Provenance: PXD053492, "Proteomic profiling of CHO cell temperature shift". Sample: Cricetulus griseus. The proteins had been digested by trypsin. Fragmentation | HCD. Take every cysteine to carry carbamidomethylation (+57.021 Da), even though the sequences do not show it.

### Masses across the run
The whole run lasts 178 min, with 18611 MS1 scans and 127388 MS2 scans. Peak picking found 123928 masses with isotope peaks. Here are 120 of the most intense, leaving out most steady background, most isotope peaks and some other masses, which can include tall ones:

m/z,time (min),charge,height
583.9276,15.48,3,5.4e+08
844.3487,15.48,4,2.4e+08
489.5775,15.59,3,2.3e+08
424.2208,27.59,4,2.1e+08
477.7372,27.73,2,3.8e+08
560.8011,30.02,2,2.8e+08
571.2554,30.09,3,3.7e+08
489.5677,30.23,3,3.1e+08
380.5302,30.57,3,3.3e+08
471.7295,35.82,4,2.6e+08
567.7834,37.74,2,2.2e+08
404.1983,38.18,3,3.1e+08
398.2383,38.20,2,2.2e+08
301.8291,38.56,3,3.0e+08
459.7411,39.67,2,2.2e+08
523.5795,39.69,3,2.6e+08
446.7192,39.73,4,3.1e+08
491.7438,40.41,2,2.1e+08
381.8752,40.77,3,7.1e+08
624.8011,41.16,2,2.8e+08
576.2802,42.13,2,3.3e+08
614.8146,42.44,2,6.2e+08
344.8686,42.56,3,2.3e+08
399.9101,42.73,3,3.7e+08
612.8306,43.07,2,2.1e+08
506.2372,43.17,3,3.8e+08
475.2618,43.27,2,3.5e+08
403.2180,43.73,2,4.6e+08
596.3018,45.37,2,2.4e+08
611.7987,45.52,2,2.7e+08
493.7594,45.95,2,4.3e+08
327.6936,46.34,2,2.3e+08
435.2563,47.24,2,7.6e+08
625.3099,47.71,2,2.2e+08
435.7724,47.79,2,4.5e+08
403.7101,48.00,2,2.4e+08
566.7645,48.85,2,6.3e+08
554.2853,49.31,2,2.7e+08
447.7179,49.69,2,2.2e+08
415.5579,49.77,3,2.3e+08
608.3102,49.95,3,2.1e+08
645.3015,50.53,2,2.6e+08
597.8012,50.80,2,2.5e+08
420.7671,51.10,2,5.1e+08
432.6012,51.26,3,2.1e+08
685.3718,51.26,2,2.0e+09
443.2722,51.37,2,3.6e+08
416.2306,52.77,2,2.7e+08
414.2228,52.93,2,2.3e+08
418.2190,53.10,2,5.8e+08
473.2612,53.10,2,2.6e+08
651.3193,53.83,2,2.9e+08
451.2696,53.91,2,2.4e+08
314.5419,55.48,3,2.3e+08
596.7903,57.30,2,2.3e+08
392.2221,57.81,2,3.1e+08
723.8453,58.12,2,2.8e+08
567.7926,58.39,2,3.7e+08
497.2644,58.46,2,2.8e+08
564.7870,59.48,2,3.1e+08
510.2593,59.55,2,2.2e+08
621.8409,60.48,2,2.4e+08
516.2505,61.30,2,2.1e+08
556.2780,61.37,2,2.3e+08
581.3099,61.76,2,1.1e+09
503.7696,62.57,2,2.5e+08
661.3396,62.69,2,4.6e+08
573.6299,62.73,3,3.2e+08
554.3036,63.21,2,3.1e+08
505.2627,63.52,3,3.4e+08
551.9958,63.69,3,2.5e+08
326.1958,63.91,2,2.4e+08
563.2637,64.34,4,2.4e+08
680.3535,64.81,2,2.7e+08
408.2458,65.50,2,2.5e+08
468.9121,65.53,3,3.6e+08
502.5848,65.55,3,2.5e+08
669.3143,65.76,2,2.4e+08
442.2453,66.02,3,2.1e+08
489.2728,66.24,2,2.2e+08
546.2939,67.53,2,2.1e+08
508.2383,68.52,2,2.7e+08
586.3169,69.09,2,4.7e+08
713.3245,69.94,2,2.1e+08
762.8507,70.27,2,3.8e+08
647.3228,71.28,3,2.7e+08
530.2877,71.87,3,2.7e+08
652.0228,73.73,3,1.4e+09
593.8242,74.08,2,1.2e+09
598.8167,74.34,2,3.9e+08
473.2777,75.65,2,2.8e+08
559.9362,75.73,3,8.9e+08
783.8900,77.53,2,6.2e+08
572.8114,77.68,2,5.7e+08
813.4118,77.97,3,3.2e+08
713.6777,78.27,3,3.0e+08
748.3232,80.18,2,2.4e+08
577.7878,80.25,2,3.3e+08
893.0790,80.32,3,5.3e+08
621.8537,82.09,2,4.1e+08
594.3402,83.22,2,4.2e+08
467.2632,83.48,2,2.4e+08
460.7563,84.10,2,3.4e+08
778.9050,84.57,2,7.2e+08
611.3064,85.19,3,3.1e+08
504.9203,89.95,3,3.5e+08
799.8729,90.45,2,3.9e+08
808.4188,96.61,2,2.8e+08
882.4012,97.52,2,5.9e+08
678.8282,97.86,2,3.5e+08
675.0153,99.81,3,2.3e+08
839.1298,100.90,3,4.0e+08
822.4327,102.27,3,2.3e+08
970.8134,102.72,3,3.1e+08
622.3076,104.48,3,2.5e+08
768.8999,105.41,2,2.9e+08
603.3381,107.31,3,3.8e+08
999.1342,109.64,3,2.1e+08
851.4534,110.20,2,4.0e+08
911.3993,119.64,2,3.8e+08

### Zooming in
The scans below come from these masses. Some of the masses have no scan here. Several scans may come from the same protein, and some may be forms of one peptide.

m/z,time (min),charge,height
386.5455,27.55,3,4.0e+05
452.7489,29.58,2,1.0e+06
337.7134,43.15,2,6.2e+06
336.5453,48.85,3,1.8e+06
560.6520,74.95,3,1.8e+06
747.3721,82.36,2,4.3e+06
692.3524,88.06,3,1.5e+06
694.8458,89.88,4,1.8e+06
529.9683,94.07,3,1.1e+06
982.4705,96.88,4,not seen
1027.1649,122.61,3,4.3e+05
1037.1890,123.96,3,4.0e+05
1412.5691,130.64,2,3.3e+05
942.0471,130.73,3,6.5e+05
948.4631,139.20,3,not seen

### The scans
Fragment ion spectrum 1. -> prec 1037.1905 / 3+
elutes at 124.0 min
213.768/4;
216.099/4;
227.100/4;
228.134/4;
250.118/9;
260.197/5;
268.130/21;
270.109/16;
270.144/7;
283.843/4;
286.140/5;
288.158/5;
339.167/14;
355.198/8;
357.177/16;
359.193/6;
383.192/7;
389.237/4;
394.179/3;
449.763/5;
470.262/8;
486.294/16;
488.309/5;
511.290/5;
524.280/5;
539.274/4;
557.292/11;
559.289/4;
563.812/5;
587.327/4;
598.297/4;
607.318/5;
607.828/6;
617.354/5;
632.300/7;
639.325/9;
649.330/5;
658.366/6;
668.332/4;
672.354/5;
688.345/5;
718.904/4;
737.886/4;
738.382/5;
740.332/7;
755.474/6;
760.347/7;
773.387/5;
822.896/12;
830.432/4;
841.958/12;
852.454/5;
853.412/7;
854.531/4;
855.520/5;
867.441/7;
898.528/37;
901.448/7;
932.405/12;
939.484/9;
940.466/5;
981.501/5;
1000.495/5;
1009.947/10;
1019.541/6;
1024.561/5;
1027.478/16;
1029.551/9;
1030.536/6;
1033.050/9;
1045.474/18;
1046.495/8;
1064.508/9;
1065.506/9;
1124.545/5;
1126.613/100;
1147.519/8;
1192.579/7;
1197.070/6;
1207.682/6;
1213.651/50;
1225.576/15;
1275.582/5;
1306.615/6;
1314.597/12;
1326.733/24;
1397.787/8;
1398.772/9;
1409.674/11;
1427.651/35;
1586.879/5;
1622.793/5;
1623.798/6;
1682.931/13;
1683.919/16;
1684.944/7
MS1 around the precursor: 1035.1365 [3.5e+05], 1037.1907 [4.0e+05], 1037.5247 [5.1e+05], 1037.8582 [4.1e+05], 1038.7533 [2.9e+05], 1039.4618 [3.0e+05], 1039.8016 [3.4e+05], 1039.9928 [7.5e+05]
Identified fragments: y2 (260.197), int. PGD (270.109), b3-H2O (270.144), int. GDL (286.140), b3 (288.158), int. PSTA (357.177), b4 (359.193), int. GDLP (383.192), y3 (389.237), y8^2 (449.763), int. PSTAL (470.262), y4 (488.309), int. PSTALS (557.292), y10^2 (563.812), y11^2 (607.318), y5 (617.354), b7 (632.300), b8 (760.347), y16^2 (841.958), y8 (898.528), b10 (932.405), b11-H2O (1027.478), y9 (1029.551), y20^2 (1033.050), b11 (1045.474), y10 (1126.613), y11 (1213.651), b14 (1314.597), y12 (1326.733), y13 (1397.787), b15-H2O (1409.674), b15 (1427.651), y16 (1682.931)
Putative peptide: SSIASEGQGDLPGDIPSTALSPMPLAEVELK (prob. 99%)

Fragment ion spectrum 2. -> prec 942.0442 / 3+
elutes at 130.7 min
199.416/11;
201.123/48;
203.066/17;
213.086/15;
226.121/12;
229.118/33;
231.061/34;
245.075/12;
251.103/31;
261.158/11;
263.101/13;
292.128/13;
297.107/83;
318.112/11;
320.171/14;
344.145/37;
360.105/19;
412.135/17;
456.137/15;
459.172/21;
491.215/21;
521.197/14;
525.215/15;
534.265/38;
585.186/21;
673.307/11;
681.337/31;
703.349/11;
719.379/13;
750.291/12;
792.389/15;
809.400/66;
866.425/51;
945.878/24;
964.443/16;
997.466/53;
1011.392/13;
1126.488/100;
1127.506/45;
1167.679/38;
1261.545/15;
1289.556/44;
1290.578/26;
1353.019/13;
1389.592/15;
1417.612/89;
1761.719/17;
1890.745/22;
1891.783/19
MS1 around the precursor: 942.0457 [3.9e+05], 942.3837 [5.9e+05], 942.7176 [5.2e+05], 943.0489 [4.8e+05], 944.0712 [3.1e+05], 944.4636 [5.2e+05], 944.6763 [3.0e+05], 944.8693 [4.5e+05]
Identified fragments: int. DL-CO (201.123), int. DD-CO (203.066), int. DL (229.118), int. DD (231.061), int. DE (245.075), int. DF (263.101), int. YQ (292.128), y2 (297.107), int. GME (318.112), b2 (320.171), int. DLD (344.145), int. DDE (360.105), y3 (412.135), int. DLDD (459.172), int. FDLD (491.215), y4 (525.215), b4 (534.265), b5 (681.337), b6 (809.400), b7 (866.425), b16^2 (945.878), b8 (997.466), b9 (1126.488), b10 (1289.556), b11 (1417.612), b15 (1761.719), b16 (1890.745)
Putative peptide: YRVDFQGMEYQGGDDEFFDLDDY (prob. 99%)

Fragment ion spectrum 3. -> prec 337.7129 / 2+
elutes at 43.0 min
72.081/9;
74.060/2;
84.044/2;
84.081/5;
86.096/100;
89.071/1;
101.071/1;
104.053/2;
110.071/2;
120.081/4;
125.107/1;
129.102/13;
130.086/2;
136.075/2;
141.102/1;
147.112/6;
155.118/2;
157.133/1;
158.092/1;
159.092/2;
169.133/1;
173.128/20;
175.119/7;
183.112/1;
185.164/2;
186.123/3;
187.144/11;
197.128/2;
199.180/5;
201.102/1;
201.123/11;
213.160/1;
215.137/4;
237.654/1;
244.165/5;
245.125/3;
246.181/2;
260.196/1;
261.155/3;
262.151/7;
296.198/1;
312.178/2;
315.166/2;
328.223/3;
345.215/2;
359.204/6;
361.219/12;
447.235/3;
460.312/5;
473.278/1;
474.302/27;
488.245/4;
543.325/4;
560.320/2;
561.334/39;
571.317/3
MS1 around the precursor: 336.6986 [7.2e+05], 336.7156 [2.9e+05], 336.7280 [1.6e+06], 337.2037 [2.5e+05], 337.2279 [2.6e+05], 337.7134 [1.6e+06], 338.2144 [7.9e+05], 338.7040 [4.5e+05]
Identified fragments: no ion series assigned
Putative peptide: no peptide assigned

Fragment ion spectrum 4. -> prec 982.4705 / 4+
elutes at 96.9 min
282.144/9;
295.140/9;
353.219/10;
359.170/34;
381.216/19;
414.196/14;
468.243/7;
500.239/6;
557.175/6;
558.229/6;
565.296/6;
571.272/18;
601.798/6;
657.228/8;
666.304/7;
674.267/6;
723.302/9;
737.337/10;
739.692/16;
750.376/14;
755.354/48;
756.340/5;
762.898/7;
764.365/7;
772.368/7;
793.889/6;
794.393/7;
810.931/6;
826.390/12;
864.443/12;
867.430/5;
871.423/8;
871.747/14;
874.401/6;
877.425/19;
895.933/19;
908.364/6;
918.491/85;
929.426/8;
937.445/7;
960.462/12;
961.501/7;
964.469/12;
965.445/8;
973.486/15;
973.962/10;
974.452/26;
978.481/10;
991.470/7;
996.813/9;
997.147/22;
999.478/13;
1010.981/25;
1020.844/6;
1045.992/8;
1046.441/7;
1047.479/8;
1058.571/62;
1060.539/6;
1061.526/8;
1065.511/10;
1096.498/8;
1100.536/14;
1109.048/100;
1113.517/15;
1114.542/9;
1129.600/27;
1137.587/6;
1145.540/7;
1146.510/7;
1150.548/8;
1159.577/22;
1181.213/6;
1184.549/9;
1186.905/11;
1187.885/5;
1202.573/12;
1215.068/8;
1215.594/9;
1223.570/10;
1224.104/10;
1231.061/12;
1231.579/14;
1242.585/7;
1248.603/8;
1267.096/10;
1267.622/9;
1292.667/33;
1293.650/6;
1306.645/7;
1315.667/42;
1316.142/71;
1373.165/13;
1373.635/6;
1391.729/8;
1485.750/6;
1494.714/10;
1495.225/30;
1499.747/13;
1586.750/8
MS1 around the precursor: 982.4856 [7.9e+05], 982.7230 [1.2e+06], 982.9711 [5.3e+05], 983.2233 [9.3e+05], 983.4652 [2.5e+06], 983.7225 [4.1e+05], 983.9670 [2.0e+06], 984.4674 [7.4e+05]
Identified fragments: b3 (282.144), int. PFN (359.170), int. PSQT (414.196), y12^3 (468.243), b6 (565.296), int. PVSSEA (571.272), y10^2 (601.798), y20^3 (739.692), y13^2 (750.376), y14^2 (793.889), y14^2 isotope (794.393), y7 (864.443), y15^2 (867.430), y24^3 (877.425), y16^2 (895.933), y17^2 (960.462), y26^3 (964.469), y8 (978.481), y27^3 (996.813), y27^3 isotope (997.147), y18^2 (1010.981), y9 (1065.511), y20-NH3^2 (1100.536), y20^2 (1109.048), y21-H2O^2 (1150.548), y21^2 (1159.577), y10-H2O (1184.549), y33^3 (1186.905), y10 (1202.573), y22-NH3^2 (1215.068), y23^2 (1267.096), y24-H2O^2 (1306.645), y27^2 (1494.714), y27^2 isotope (1495.225), y13 (1499.747), y14 (1586.750)
Putative peptide: [Acetyl]-AAPSPVSSEAPFNPSQTPVTEGFSPTVHSNPETFKDK (prob. 99%)

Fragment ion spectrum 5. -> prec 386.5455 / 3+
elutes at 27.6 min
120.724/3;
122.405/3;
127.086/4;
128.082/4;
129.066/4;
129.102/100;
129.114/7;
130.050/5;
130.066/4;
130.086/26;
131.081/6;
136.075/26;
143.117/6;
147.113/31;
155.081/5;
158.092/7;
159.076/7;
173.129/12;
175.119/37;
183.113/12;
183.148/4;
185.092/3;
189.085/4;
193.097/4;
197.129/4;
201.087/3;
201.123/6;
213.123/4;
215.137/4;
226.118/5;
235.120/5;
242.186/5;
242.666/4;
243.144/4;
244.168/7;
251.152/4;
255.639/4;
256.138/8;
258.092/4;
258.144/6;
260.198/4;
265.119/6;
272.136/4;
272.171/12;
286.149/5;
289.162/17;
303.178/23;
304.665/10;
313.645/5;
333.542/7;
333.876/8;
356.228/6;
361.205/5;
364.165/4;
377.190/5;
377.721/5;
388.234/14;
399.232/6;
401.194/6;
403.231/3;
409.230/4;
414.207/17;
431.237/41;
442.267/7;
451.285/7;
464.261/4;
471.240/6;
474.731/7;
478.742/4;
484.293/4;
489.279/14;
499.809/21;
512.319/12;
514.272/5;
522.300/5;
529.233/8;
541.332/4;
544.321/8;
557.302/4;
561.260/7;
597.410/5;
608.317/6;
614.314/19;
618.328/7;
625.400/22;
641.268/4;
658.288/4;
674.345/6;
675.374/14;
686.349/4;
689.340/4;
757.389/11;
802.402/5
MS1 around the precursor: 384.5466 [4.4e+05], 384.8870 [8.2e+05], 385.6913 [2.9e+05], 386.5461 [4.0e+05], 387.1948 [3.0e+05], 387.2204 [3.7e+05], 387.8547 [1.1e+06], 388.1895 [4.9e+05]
Identified fragments: imm R (129.114), y1-NH3 (158.092), y1 (175.119), b2-NH3 (226.118), b2 (243.144), y2-NH3 (286.149), y2 (303.178), b3 (356.228), y3-NH3 (414.207), y3 (431.237), y8^2 (522.300), y4 (544.321), b5 (614.314), y6 (802.402)
Putative peptide: NKIEELQQR (prob. 99%)

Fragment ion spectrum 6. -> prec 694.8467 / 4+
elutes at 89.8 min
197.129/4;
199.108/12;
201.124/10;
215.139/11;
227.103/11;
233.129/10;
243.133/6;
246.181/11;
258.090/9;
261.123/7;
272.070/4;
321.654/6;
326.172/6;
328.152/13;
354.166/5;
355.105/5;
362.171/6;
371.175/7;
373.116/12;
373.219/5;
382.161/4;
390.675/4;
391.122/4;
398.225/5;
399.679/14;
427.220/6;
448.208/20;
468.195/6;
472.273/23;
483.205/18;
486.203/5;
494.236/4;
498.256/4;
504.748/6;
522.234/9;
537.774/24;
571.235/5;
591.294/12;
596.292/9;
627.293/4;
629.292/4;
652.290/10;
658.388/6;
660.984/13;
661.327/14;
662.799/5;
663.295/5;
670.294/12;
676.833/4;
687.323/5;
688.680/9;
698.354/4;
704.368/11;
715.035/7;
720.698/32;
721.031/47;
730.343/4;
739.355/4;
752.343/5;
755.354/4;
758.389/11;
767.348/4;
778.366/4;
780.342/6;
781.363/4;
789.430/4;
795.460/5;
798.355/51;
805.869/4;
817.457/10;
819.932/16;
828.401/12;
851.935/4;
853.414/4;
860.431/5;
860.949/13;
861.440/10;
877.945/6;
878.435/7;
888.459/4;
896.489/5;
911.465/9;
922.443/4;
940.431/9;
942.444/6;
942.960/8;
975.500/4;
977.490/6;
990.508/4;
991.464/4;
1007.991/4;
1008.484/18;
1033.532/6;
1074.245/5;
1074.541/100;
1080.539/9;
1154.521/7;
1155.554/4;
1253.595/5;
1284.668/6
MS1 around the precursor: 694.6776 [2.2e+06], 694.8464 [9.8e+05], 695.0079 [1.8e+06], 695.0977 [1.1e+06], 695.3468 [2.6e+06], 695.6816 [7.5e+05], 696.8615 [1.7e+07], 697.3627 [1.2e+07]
Identified fragments: b2-H2O (272.070), b3-H2O (373.116), b3 (391.122), y7^2 (398.225), b4-H2O (486.203), y6 (658.388), y20^3 (720.698), y20^3 isotope (721.031), y21^3 (758.389), y15^2 (819.932), y16^2 (888.459), y8 (896.489), b18^2 (991.464), y20^2 (1080.539)
Putative peptide: ECTLLPDTAHPDAAFQLTHAAQQLK (prob. 90%)
Further peaks fit a co-eluting peptide: GSHMGTVQPIPCLLSMPTR, 3+, precursor 694.68. Ions: y3 (373.219), b7 (670.294), y6 (704.368), b8 (798.355), y7 (817.457), y8 (977.490), b10 (1008.484), y9 (1074.541), y11 (1284.668)

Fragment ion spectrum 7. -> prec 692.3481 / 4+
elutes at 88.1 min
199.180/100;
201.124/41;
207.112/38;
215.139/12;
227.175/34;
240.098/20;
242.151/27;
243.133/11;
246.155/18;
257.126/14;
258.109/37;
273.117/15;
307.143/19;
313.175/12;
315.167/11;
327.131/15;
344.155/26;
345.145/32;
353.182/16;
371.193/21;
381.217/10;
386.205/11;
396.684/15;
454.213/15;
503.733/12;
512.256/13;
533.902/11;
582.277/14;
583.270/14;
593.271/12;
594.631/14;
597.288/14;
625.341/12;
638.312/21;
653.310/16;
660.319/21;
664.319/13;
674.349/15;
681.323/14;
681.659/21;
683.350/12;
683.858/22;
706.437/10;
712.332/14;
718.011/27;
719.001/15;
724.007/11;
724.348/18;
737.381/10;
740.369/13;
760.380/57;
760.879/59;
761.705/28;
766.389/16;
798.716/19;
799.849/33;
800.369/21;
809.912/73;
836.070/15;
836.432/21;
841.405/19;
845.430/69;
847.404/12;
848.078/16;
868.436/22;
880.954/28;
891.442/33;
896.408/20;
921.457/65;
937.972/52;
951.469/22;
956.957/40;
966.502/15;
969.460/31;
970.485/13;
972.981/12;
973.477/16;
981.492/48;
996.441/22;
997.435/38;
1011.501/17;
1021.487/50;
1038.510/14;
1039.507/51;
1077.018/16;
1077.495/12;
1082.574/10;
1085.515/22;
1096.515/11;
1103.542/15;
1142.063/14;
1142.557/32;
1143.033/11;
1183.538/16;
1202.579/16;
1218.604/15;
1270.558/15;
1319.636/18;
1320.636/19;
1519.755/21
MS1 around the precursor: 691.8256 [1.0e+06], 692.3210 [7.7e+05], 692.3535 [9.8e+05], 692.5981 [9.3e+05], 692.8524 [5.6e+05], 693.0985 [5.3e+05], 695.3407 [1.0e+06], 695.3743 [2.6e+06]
Identified fragments: a2 (199.180), b2 (227.175), y2 (246.155), y5^2 (313.175), int. LEQ-H2O (353.182), int. LEQ (371.193), y4 (512.256), y15^3 (594.631), y5 (625.341), y16^3 (638.312), y17^3 (681.323), y17^3 isotope (681.659), y18^3 (724.007), y18^3 isotope (724.348), y6 (740.369), y19^3 (761.705), y21^3 (847.404), y7 (868.436), y15^2 (891.442), y8-H2O (951.469), y16^2 (956.957), y8 (969.460), y17^2 (1021.487), y9 (1082.574), y18^2 (1085.515), y19^2 (1142.063), y19^2 isotope (1142.557)
Putative peptide: LLEQLQEMGQEKEQLTQDLHEAR (prob. 99%)
Further peaks fit a co-eluting peptide: ISNAAVSITDHTVLAQFCK, 3+, precursor 692.35. Ions: b2 (201.124), y2 (307.143), b3 (315.167), b4 (386.205), y3 (454.213), y5 (653.310), y6 (766.389), y8 (966.502), y11 (1319.636), y13 (1519.755)

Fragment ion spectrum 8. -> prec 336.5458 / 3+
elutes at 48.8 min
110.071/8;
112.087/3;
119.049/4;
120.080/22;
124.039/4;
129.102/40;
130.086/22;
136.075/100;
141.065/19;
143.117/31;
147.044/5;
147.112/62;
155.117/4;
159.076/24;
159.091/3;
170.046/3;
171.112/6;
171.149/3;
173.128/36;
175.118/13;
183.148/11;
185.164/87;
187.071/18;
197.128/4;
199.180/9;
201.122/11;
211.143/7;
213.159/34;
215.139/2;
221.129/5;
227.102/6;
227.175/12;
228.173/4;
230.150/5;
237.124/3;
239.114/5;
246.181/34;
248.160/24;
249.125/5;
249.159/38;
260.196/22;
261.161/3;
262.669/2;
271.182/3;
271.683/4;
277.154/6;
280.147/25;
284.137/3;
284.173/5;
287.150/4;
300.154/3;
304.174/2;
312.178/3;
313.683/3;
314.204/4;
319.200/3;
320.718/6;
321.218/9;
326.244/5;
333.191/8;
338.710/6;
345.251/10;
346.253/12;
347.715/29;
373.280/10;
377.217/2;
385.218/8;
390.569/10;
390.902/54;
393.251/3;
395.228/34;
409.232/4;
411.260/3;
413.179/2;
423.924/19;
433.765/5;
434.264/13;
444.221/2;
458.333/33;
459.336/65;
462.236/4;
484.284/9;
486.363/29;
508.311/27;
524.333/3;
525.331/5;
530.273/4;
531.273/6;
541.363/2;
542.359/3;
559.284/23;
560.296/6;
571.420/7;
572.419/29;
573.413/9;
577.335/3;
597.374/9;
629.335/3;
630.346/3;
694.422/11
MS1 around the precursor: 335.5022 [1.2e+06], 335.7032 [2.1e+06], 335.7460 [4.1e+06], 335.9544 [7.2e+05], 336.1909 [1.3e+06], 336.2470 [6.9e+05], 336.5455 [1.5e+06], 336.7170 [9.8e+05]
Identified fragments: imm H (110.071), y1-H2O (129.102), y1-NH3 (130.086), y1 (147.112), a2 (173.128), b2 (201.122), y2 (284.173), b3 (314.204), y6-H2O^2 (338.710), y6^2 (347.715), y3 (385.218), b4-H2O (393.251), b4 (411.260), y4 (484.284), y5 (597.374), y6 (694.422)
Putative peptide: TVLPLVTHK (prob. 99%)

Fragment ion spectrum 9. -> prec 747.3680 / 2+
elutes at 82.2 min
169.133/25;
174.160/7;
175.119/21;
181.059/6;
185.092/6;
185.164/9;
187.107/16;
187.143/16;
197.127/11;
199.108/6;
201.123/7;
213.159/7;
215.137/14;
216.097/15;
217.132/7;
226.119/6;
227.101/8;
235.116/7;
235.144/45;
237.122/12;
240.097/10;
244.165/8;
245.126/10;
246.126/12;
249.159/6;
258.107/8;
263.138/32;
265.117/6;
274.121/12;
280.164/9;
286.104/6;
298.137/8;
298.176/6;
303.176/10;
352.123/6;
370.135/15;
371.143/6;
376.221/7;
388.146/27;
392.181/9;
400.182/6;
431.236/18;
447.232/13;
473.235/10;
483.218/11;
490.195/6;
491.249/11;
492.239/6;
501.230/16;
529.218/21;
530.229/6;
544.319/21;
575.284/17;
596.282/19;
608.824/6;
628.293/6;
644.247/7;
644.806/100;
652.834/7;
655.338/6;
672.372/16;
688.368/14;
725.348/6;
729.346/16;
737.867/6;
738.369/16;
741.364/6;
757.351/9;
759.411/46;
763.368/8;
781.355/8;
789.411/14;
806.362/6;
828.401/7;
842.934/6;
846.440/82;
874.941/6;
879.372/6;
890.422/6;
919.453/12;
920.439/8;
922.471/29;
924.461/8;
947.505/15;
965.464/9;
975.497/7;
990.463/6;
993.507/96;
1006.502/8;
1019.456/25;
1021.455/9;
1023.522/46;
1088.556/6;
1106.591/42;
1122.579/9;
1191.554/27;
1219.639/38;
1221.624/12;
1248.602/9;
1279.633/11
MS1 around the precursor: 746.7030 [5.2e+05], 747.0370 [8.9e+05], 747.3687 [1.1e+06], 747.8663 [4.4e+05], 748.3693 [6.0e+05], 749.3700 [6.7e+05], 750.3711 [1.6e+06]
Identified fragments: y1 (175.119), int. SGA (216.097), b5-H2O (370.135), b5 (388.146), y4 (447.232), a6 (473.235), b6-H2O (483.218), b6 (501.230), y5 (575.284), y12-H2O^2 (608.824), y13-NH3^2 (652.834), y6 (688.368), parent-H2O^2 (738.369), y7 (789.411), b9 (806.362), y8 (846.440), b10 (919.453), y9-H2O (975.497), y9 (993.507), y10 (1106.591)
Putative peptide: DGSGALFGTLQGNTR (prob. 99%)

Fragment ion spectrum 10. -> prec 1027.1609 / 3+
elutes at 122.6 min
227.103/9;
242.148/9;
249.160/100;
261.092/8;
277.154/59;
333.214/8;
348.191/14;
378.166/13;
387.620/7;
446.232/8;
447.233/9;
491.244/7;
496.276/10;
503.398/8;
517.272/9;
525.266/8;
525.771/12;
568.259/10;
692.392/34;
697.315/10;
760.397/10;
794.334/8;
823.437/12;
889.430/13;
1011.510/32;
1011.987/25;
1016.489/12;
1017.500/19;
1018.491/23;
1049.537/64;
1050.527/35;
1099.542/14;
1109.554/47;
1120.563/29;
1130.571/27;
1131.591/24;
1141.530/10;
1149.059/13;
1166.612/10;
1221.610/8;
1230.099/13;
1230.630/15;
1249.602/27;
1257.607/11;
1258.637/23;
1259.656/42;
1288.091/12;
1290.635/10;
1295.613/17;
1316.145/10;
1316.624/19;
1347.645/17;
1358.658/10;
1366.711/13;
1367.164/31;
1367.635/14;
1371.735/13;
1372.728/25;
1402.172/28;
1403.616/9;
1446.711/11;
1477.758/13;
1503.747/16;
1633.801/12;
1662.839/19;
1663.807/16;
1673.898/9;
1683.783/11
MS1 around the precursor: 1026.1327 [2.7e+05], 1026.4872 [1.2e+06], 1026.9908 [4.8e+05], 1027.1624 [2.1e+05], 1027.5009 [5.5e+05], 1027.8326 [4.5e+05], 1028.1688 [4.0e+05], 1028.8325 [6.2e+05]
Identified fragments: a2 (249.160), b2 (277.154), y3 (333.214), b3 (348.191), y4 (496.276), y9^2 (525.266), y6 (692.392), y7 (823.437), y9 (1049.537), y10 (1120.563), y21-NH3^2 (1221.610), y21^2 (1230.099), y11 (1249.602), y23^2 (1316.145), y25^2 (1402.172), y14 (1662.839)
Putative peptide: YLATGDFDGNLHIWNLEAPEMPVYSVK (prob. 90%)

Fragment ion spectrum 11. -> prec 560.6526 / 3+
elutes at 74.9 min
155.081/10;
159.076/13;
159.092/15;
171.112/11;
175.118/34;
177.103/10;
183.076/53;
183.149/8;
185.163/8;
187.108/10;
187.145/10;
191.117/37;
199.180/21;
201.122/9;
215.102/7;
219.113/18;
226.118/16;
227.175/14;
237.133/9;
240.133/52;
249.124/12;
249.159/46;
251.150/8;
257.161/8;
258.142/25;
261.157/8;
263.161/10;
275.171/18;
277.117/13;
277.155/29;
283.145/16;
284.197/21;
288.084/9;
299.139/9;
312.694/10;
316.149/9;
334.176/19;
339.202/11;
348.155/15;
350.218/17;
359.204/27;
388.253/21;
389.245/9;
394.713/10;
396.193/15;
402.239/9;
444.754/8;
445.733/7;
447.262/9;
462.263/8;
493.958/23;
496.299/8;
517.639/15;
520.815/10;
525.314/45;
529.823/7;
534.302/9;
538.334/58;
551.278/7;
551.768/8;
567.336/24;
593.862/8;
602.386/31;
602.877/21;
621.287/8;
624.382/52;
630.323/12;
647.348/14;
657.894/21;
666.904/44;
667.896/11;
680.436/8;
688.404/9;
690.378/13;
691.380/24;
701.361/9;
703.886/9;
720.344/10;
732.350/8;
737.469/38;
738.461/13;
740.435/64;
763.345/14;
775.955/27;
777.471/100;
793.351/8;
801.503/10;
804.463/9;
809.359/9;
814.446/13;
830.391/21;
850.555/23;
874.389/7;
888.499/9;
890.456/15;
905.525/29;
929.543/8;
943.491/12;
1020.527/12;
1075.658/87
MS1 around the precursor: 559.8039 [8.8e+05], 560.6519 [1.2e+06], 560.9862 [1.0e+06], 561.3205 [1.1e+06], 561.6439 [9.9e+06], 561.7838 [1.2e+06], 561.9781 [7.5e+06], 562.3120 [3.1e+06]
Identified fragments: b2-H2O (183.076), y2-H2O (257.161), y2-NH3 (258.142), y4^2 (263.161), y2 (275.171), y5^2 (312.694), int. PQI (339.202), b3 (348.155), int. IVH (350.218), y3 (388.253), y12^3 (493.958), y13^3 (517.639), y4 (525.314), y9-NH3^2 (529.823), y9^2 (538.334), y10-NH3^2 (593.862), y10^2 (602.386), y5 (624.382), y11-H2O^2 (657.894), y11^2 (666.904), y6 (737.469), y12^2 (740.435), y13^2 (775.955), b7 (830.391), y7 (850.555), b8 (943.491), y9 (1075.658)
Putative peptide: [Acetyl]-SAFEKPQIIVHIQK (prob. 99%)

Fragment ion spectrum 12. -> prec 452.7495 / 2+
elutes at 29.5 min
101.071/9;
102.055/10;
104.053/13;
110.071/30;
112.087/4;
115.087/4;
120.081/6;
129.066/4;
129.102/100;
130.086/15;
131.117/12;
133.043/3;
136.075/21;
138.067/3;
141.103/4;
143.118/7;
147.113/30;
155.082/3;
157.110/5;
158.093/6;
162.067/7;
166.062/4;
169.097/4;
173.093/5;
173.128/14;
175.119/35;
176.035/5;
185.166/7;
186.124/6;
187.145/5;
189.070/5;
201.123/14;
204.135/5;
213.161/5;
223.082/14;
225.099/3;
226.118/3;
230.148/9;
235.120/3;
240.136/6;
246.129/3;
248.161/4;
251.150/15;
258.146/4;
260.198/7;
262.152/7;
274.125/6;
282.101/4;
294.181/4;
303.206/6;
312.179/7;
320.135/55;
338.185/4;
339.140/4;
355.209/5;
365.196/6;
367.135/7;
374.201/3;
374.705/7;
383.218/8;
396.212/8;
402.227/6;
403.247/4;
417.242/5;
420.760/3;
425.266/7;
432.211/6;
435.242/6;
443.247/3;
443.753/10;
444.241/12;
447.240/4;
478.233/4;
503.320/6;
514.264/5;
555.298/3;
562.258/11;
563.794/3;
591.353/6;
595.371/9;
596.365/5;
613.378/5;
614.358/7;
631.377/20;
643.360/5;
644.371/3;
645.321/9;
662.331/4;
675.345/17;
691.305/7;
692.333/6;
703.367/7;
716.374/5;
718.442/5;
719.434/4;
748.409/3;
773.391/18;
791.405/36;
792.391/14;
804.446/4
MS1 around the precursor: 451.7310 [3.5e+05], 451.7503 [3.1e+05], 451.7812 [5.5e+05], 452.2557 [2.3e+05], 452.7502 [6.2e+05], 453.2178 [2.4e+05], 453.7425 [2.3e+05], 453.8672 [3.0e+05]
Identified fragments: no ion series assigned
Putative peptide: not identified

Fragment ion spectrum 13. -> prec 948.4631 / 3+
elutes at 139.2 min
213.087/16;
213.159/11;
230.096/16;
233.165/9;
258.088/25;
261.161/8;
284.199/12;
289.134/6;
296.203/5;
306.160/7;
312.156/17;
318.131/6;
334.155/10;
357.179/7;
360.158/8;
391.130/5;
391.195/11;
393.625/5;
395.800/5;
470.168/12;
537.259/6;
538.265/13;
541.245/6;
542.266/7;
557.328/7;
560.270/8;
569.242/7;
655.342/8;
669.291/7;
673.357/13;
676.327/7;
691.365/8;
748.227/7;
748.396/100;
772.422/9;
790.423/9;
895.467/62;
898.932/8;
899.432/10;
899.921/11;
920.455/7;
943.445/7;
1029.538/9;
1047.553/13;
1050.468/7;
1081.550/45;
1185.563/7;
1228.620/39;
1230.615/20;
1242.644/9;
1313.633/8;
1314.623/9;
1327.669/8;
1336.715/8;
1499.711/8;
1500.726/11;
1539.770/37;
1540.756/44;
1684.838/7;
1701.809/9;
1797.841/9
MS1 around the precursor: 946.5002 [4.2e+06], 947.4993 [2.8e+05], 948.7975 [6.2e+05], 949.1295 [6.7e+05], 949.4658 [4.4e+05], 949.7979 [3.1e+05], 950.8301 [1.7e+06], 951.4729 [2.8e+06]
Identified fragments: int. PD (213.087), int. IV (213.159), a2 (233.165), b2 (261.161), int. FW-CO (306.160), int. PDV (312.156), int. TES (318.131), int. FW (334.155), int. VEQ (357.179), y3 (391.195), int. PCPD (470.168), y4 (538.265), b5-H2O (560.270), int. PCPDV (569.242), y10-H2O^2 (655.342), b6-H2O (673.357), b6 (691.365), y6 (748.396), b7-H2O (772.422), b7 (790.423), y7 (895.467), y14^2 (898.932), y14^2 isotope (899.432), b9-H2O (1029.538), b9 (1047.553), y8 (1081.550), y9 (1228.620), y10 (1327.669), y12 (1539.770)
Putative peptide: IFTESIVEQPCPDVFWFPIFSER (prob. 99%)

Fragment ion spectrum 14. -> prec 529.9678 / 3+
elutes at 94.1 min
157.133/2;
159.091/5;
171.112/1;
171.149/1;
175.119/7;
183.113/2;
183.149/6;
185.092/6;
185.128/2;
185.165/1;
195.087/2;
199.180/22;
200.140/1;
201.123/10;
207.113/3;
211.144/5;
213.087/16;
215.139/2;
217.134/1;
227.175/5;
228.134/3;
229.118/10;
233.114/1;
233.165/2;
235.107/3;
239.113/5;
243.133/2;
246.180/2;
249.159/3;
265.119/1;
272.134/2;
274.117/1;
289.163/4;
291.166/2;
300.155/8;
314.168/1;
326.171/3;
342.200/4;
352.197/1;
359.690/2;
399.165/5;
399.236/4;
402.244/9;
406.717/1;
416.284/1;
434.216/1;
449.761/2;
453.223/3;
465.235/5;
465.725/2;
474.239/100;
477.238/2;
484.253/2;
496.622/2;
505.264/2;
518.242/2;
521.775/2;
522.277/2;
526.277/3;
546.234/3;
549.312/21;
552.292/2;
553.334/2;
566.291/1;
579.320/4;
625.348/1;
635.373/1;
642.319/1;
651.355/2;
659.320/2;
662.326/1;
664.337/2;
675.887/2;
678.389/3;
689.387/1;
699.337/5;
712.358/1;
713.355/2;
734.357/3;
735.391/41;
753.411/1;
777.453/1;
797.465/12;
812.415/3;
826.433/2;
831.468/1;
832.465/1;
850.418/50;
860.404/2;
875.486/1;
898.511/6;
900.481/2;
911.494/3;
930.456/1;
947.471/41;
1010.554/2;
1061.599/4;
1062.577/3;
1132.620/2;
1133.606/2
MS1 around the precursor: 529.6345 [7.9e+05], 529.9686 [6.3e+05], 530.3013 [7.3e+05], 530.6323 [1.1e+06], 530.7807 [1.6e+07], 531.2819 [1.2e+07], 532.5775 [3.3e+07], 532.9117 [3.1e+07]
Identified fragments: a2 (199.180), b2 (227.175), y2 (246.180), b3 (342.200), y7^2 (399.236), y4 (416.284), y8^2 (449.761), b6 (689.387), y7 (797.465), y8 (898.511), y10 (1132.620)
Putative peptide: LIDLAYTPFHAVVK at M+1 (prob. 80%)

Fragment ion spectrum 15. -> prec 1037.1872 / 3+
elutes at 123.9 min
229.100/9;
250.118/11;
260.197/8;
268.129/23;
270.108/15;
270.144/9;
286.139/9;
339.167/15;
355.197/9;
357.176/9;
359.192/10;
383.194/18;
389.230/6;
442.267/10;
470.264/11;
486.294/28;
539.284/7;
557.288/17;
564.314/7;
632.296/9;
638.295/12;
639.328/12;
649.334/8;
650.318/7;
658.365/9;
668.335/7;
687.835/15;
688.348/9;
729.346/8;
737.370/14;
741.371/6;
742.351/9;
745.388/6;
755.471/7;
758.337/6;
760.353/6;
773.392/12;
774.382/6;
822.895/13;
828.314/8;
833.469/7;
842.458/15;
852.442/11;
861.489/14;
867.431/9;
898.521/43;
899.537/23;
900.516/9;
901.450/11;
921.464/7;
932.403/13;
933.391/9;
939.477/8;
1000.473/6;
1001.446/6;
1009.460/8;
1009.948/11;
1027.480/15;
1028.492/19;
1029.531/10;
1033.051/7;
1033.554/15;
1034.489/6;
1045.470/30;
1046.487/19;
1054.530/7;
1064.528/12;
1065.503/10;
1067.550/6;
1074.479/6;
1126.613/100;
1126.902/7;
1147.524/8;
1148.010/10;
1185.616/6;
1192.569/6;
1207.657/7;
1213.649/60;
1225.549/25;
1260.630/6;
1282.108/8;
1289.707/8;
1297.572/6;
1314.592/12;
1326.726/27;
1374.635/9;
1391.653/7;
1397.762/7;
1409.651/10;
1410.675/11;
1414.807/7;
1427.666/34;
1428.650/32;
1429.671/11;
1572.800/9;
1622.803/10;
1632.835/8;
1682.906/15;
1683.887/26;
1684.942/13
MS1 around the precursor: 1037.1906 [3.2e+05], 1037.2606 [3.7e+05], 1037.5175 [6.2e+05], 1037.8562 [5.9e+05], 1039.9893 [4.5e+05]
Same precursor as scan 1 and at about the same time. Shared peaks include that scan's y2, y8, y10, y11, y12, y13, y16 and y20^2.
Identified fragments: y2 (260.197), int. PGD (270.108), b3-H2O (270.144), int. GDL (286.139), int. PSTA (357.176), b4 (359.192), int. GDLP (383.194), int. PSTAL (470.264), b7 (632.296), b8-H2O (742.351), b8 (760.353), y8 (898.521), b10 (932.403), b11-H2O (1027.480), b11-H2O isotope (1028.492), y20^2 (1033.051), y20^2 isotope (1033.554), b11 (1045.470), y10 (1126.613), y11 (1213.649), b14-NH3 (1297.572), b14 (1314.592), y12 (1326.726), y13 (1397.762), b15-H2O (1409.651), b15 (1427.666), y16 (1682.906)
Putative peptide: SSIASEGQGDLPGDIPSTALSPMPLAEVELK (prob. 90%)

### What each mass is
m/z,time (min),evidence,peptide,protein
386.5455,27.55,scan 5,NKIEELQQR,Gripap1
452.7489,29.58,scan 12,unknown,-
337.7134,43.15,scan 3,unknown,-
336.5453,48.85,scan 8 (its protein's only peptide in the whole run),TVLPLVTHK,Alg1 (rests on one peptide)
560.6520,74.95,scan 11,[Acetyl]-SAFEKPQIIVHIQK,Dnaaf10
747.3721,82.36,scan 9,DGSGALFGTLQGNTR,Etf1
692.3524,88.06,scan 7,LLEQLQEMGQEKEQLTQDLHEAR,Gripap1
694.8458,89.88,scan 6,ECTLLPDTAHPDAAFQLTHAAQQLK,Ints14
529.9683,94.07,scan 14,LIDLAYTPFHAVVK at M+1 (uncertain),"Ints14, if the peptide is right"
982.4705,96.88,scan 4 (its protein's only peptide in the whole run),[Acetyl]-AAPSPVSSEAPFNPSQTPVTEGFSPTVHSNPETFKDK,Higd2a (rests on one peptide)
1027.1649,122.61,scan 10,YLATGDFDGNLHIWNLEAPEMPVYSVK,Dnaaf10
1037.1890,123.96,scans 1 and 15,SSIASEGQGDLPGDIPSTALSPMPLAEVELK,Gripap1
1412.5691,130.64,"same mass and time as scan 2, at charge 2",YRVDFQGMEYQGGDDEFFDLDDY,Etf1
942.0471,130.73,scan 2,YRVDFQGMEYQGGDDEFFDLDDY,Etf1
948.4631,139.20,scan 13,IFTESIVEQPCPDVFWFPIFSER,Plod2

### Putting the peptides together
- Scans 1, 5, 7 and 15: 3 peptides of GRIP1-associated protein 1 isoform X1 (Gripap1, A0A9J7GLM9). These scans cover residues 174-204, 267-275 and 424-446 of its 864 residues.
- Scans 2 and 9: 2 peptides of Eukaryotic peptide chain release factor subunit 1 (Etf1, A0A9J7FC62). These scans cover residues 152-166 and 415-437 of its 437 residues.
- Scans 10 and 11: 2 peptides of Dynein axonemal assembly factor 10 (Dnaaf10, G3HEG2). These scans cover residues 2-15 and 82-108 of its 357 residues.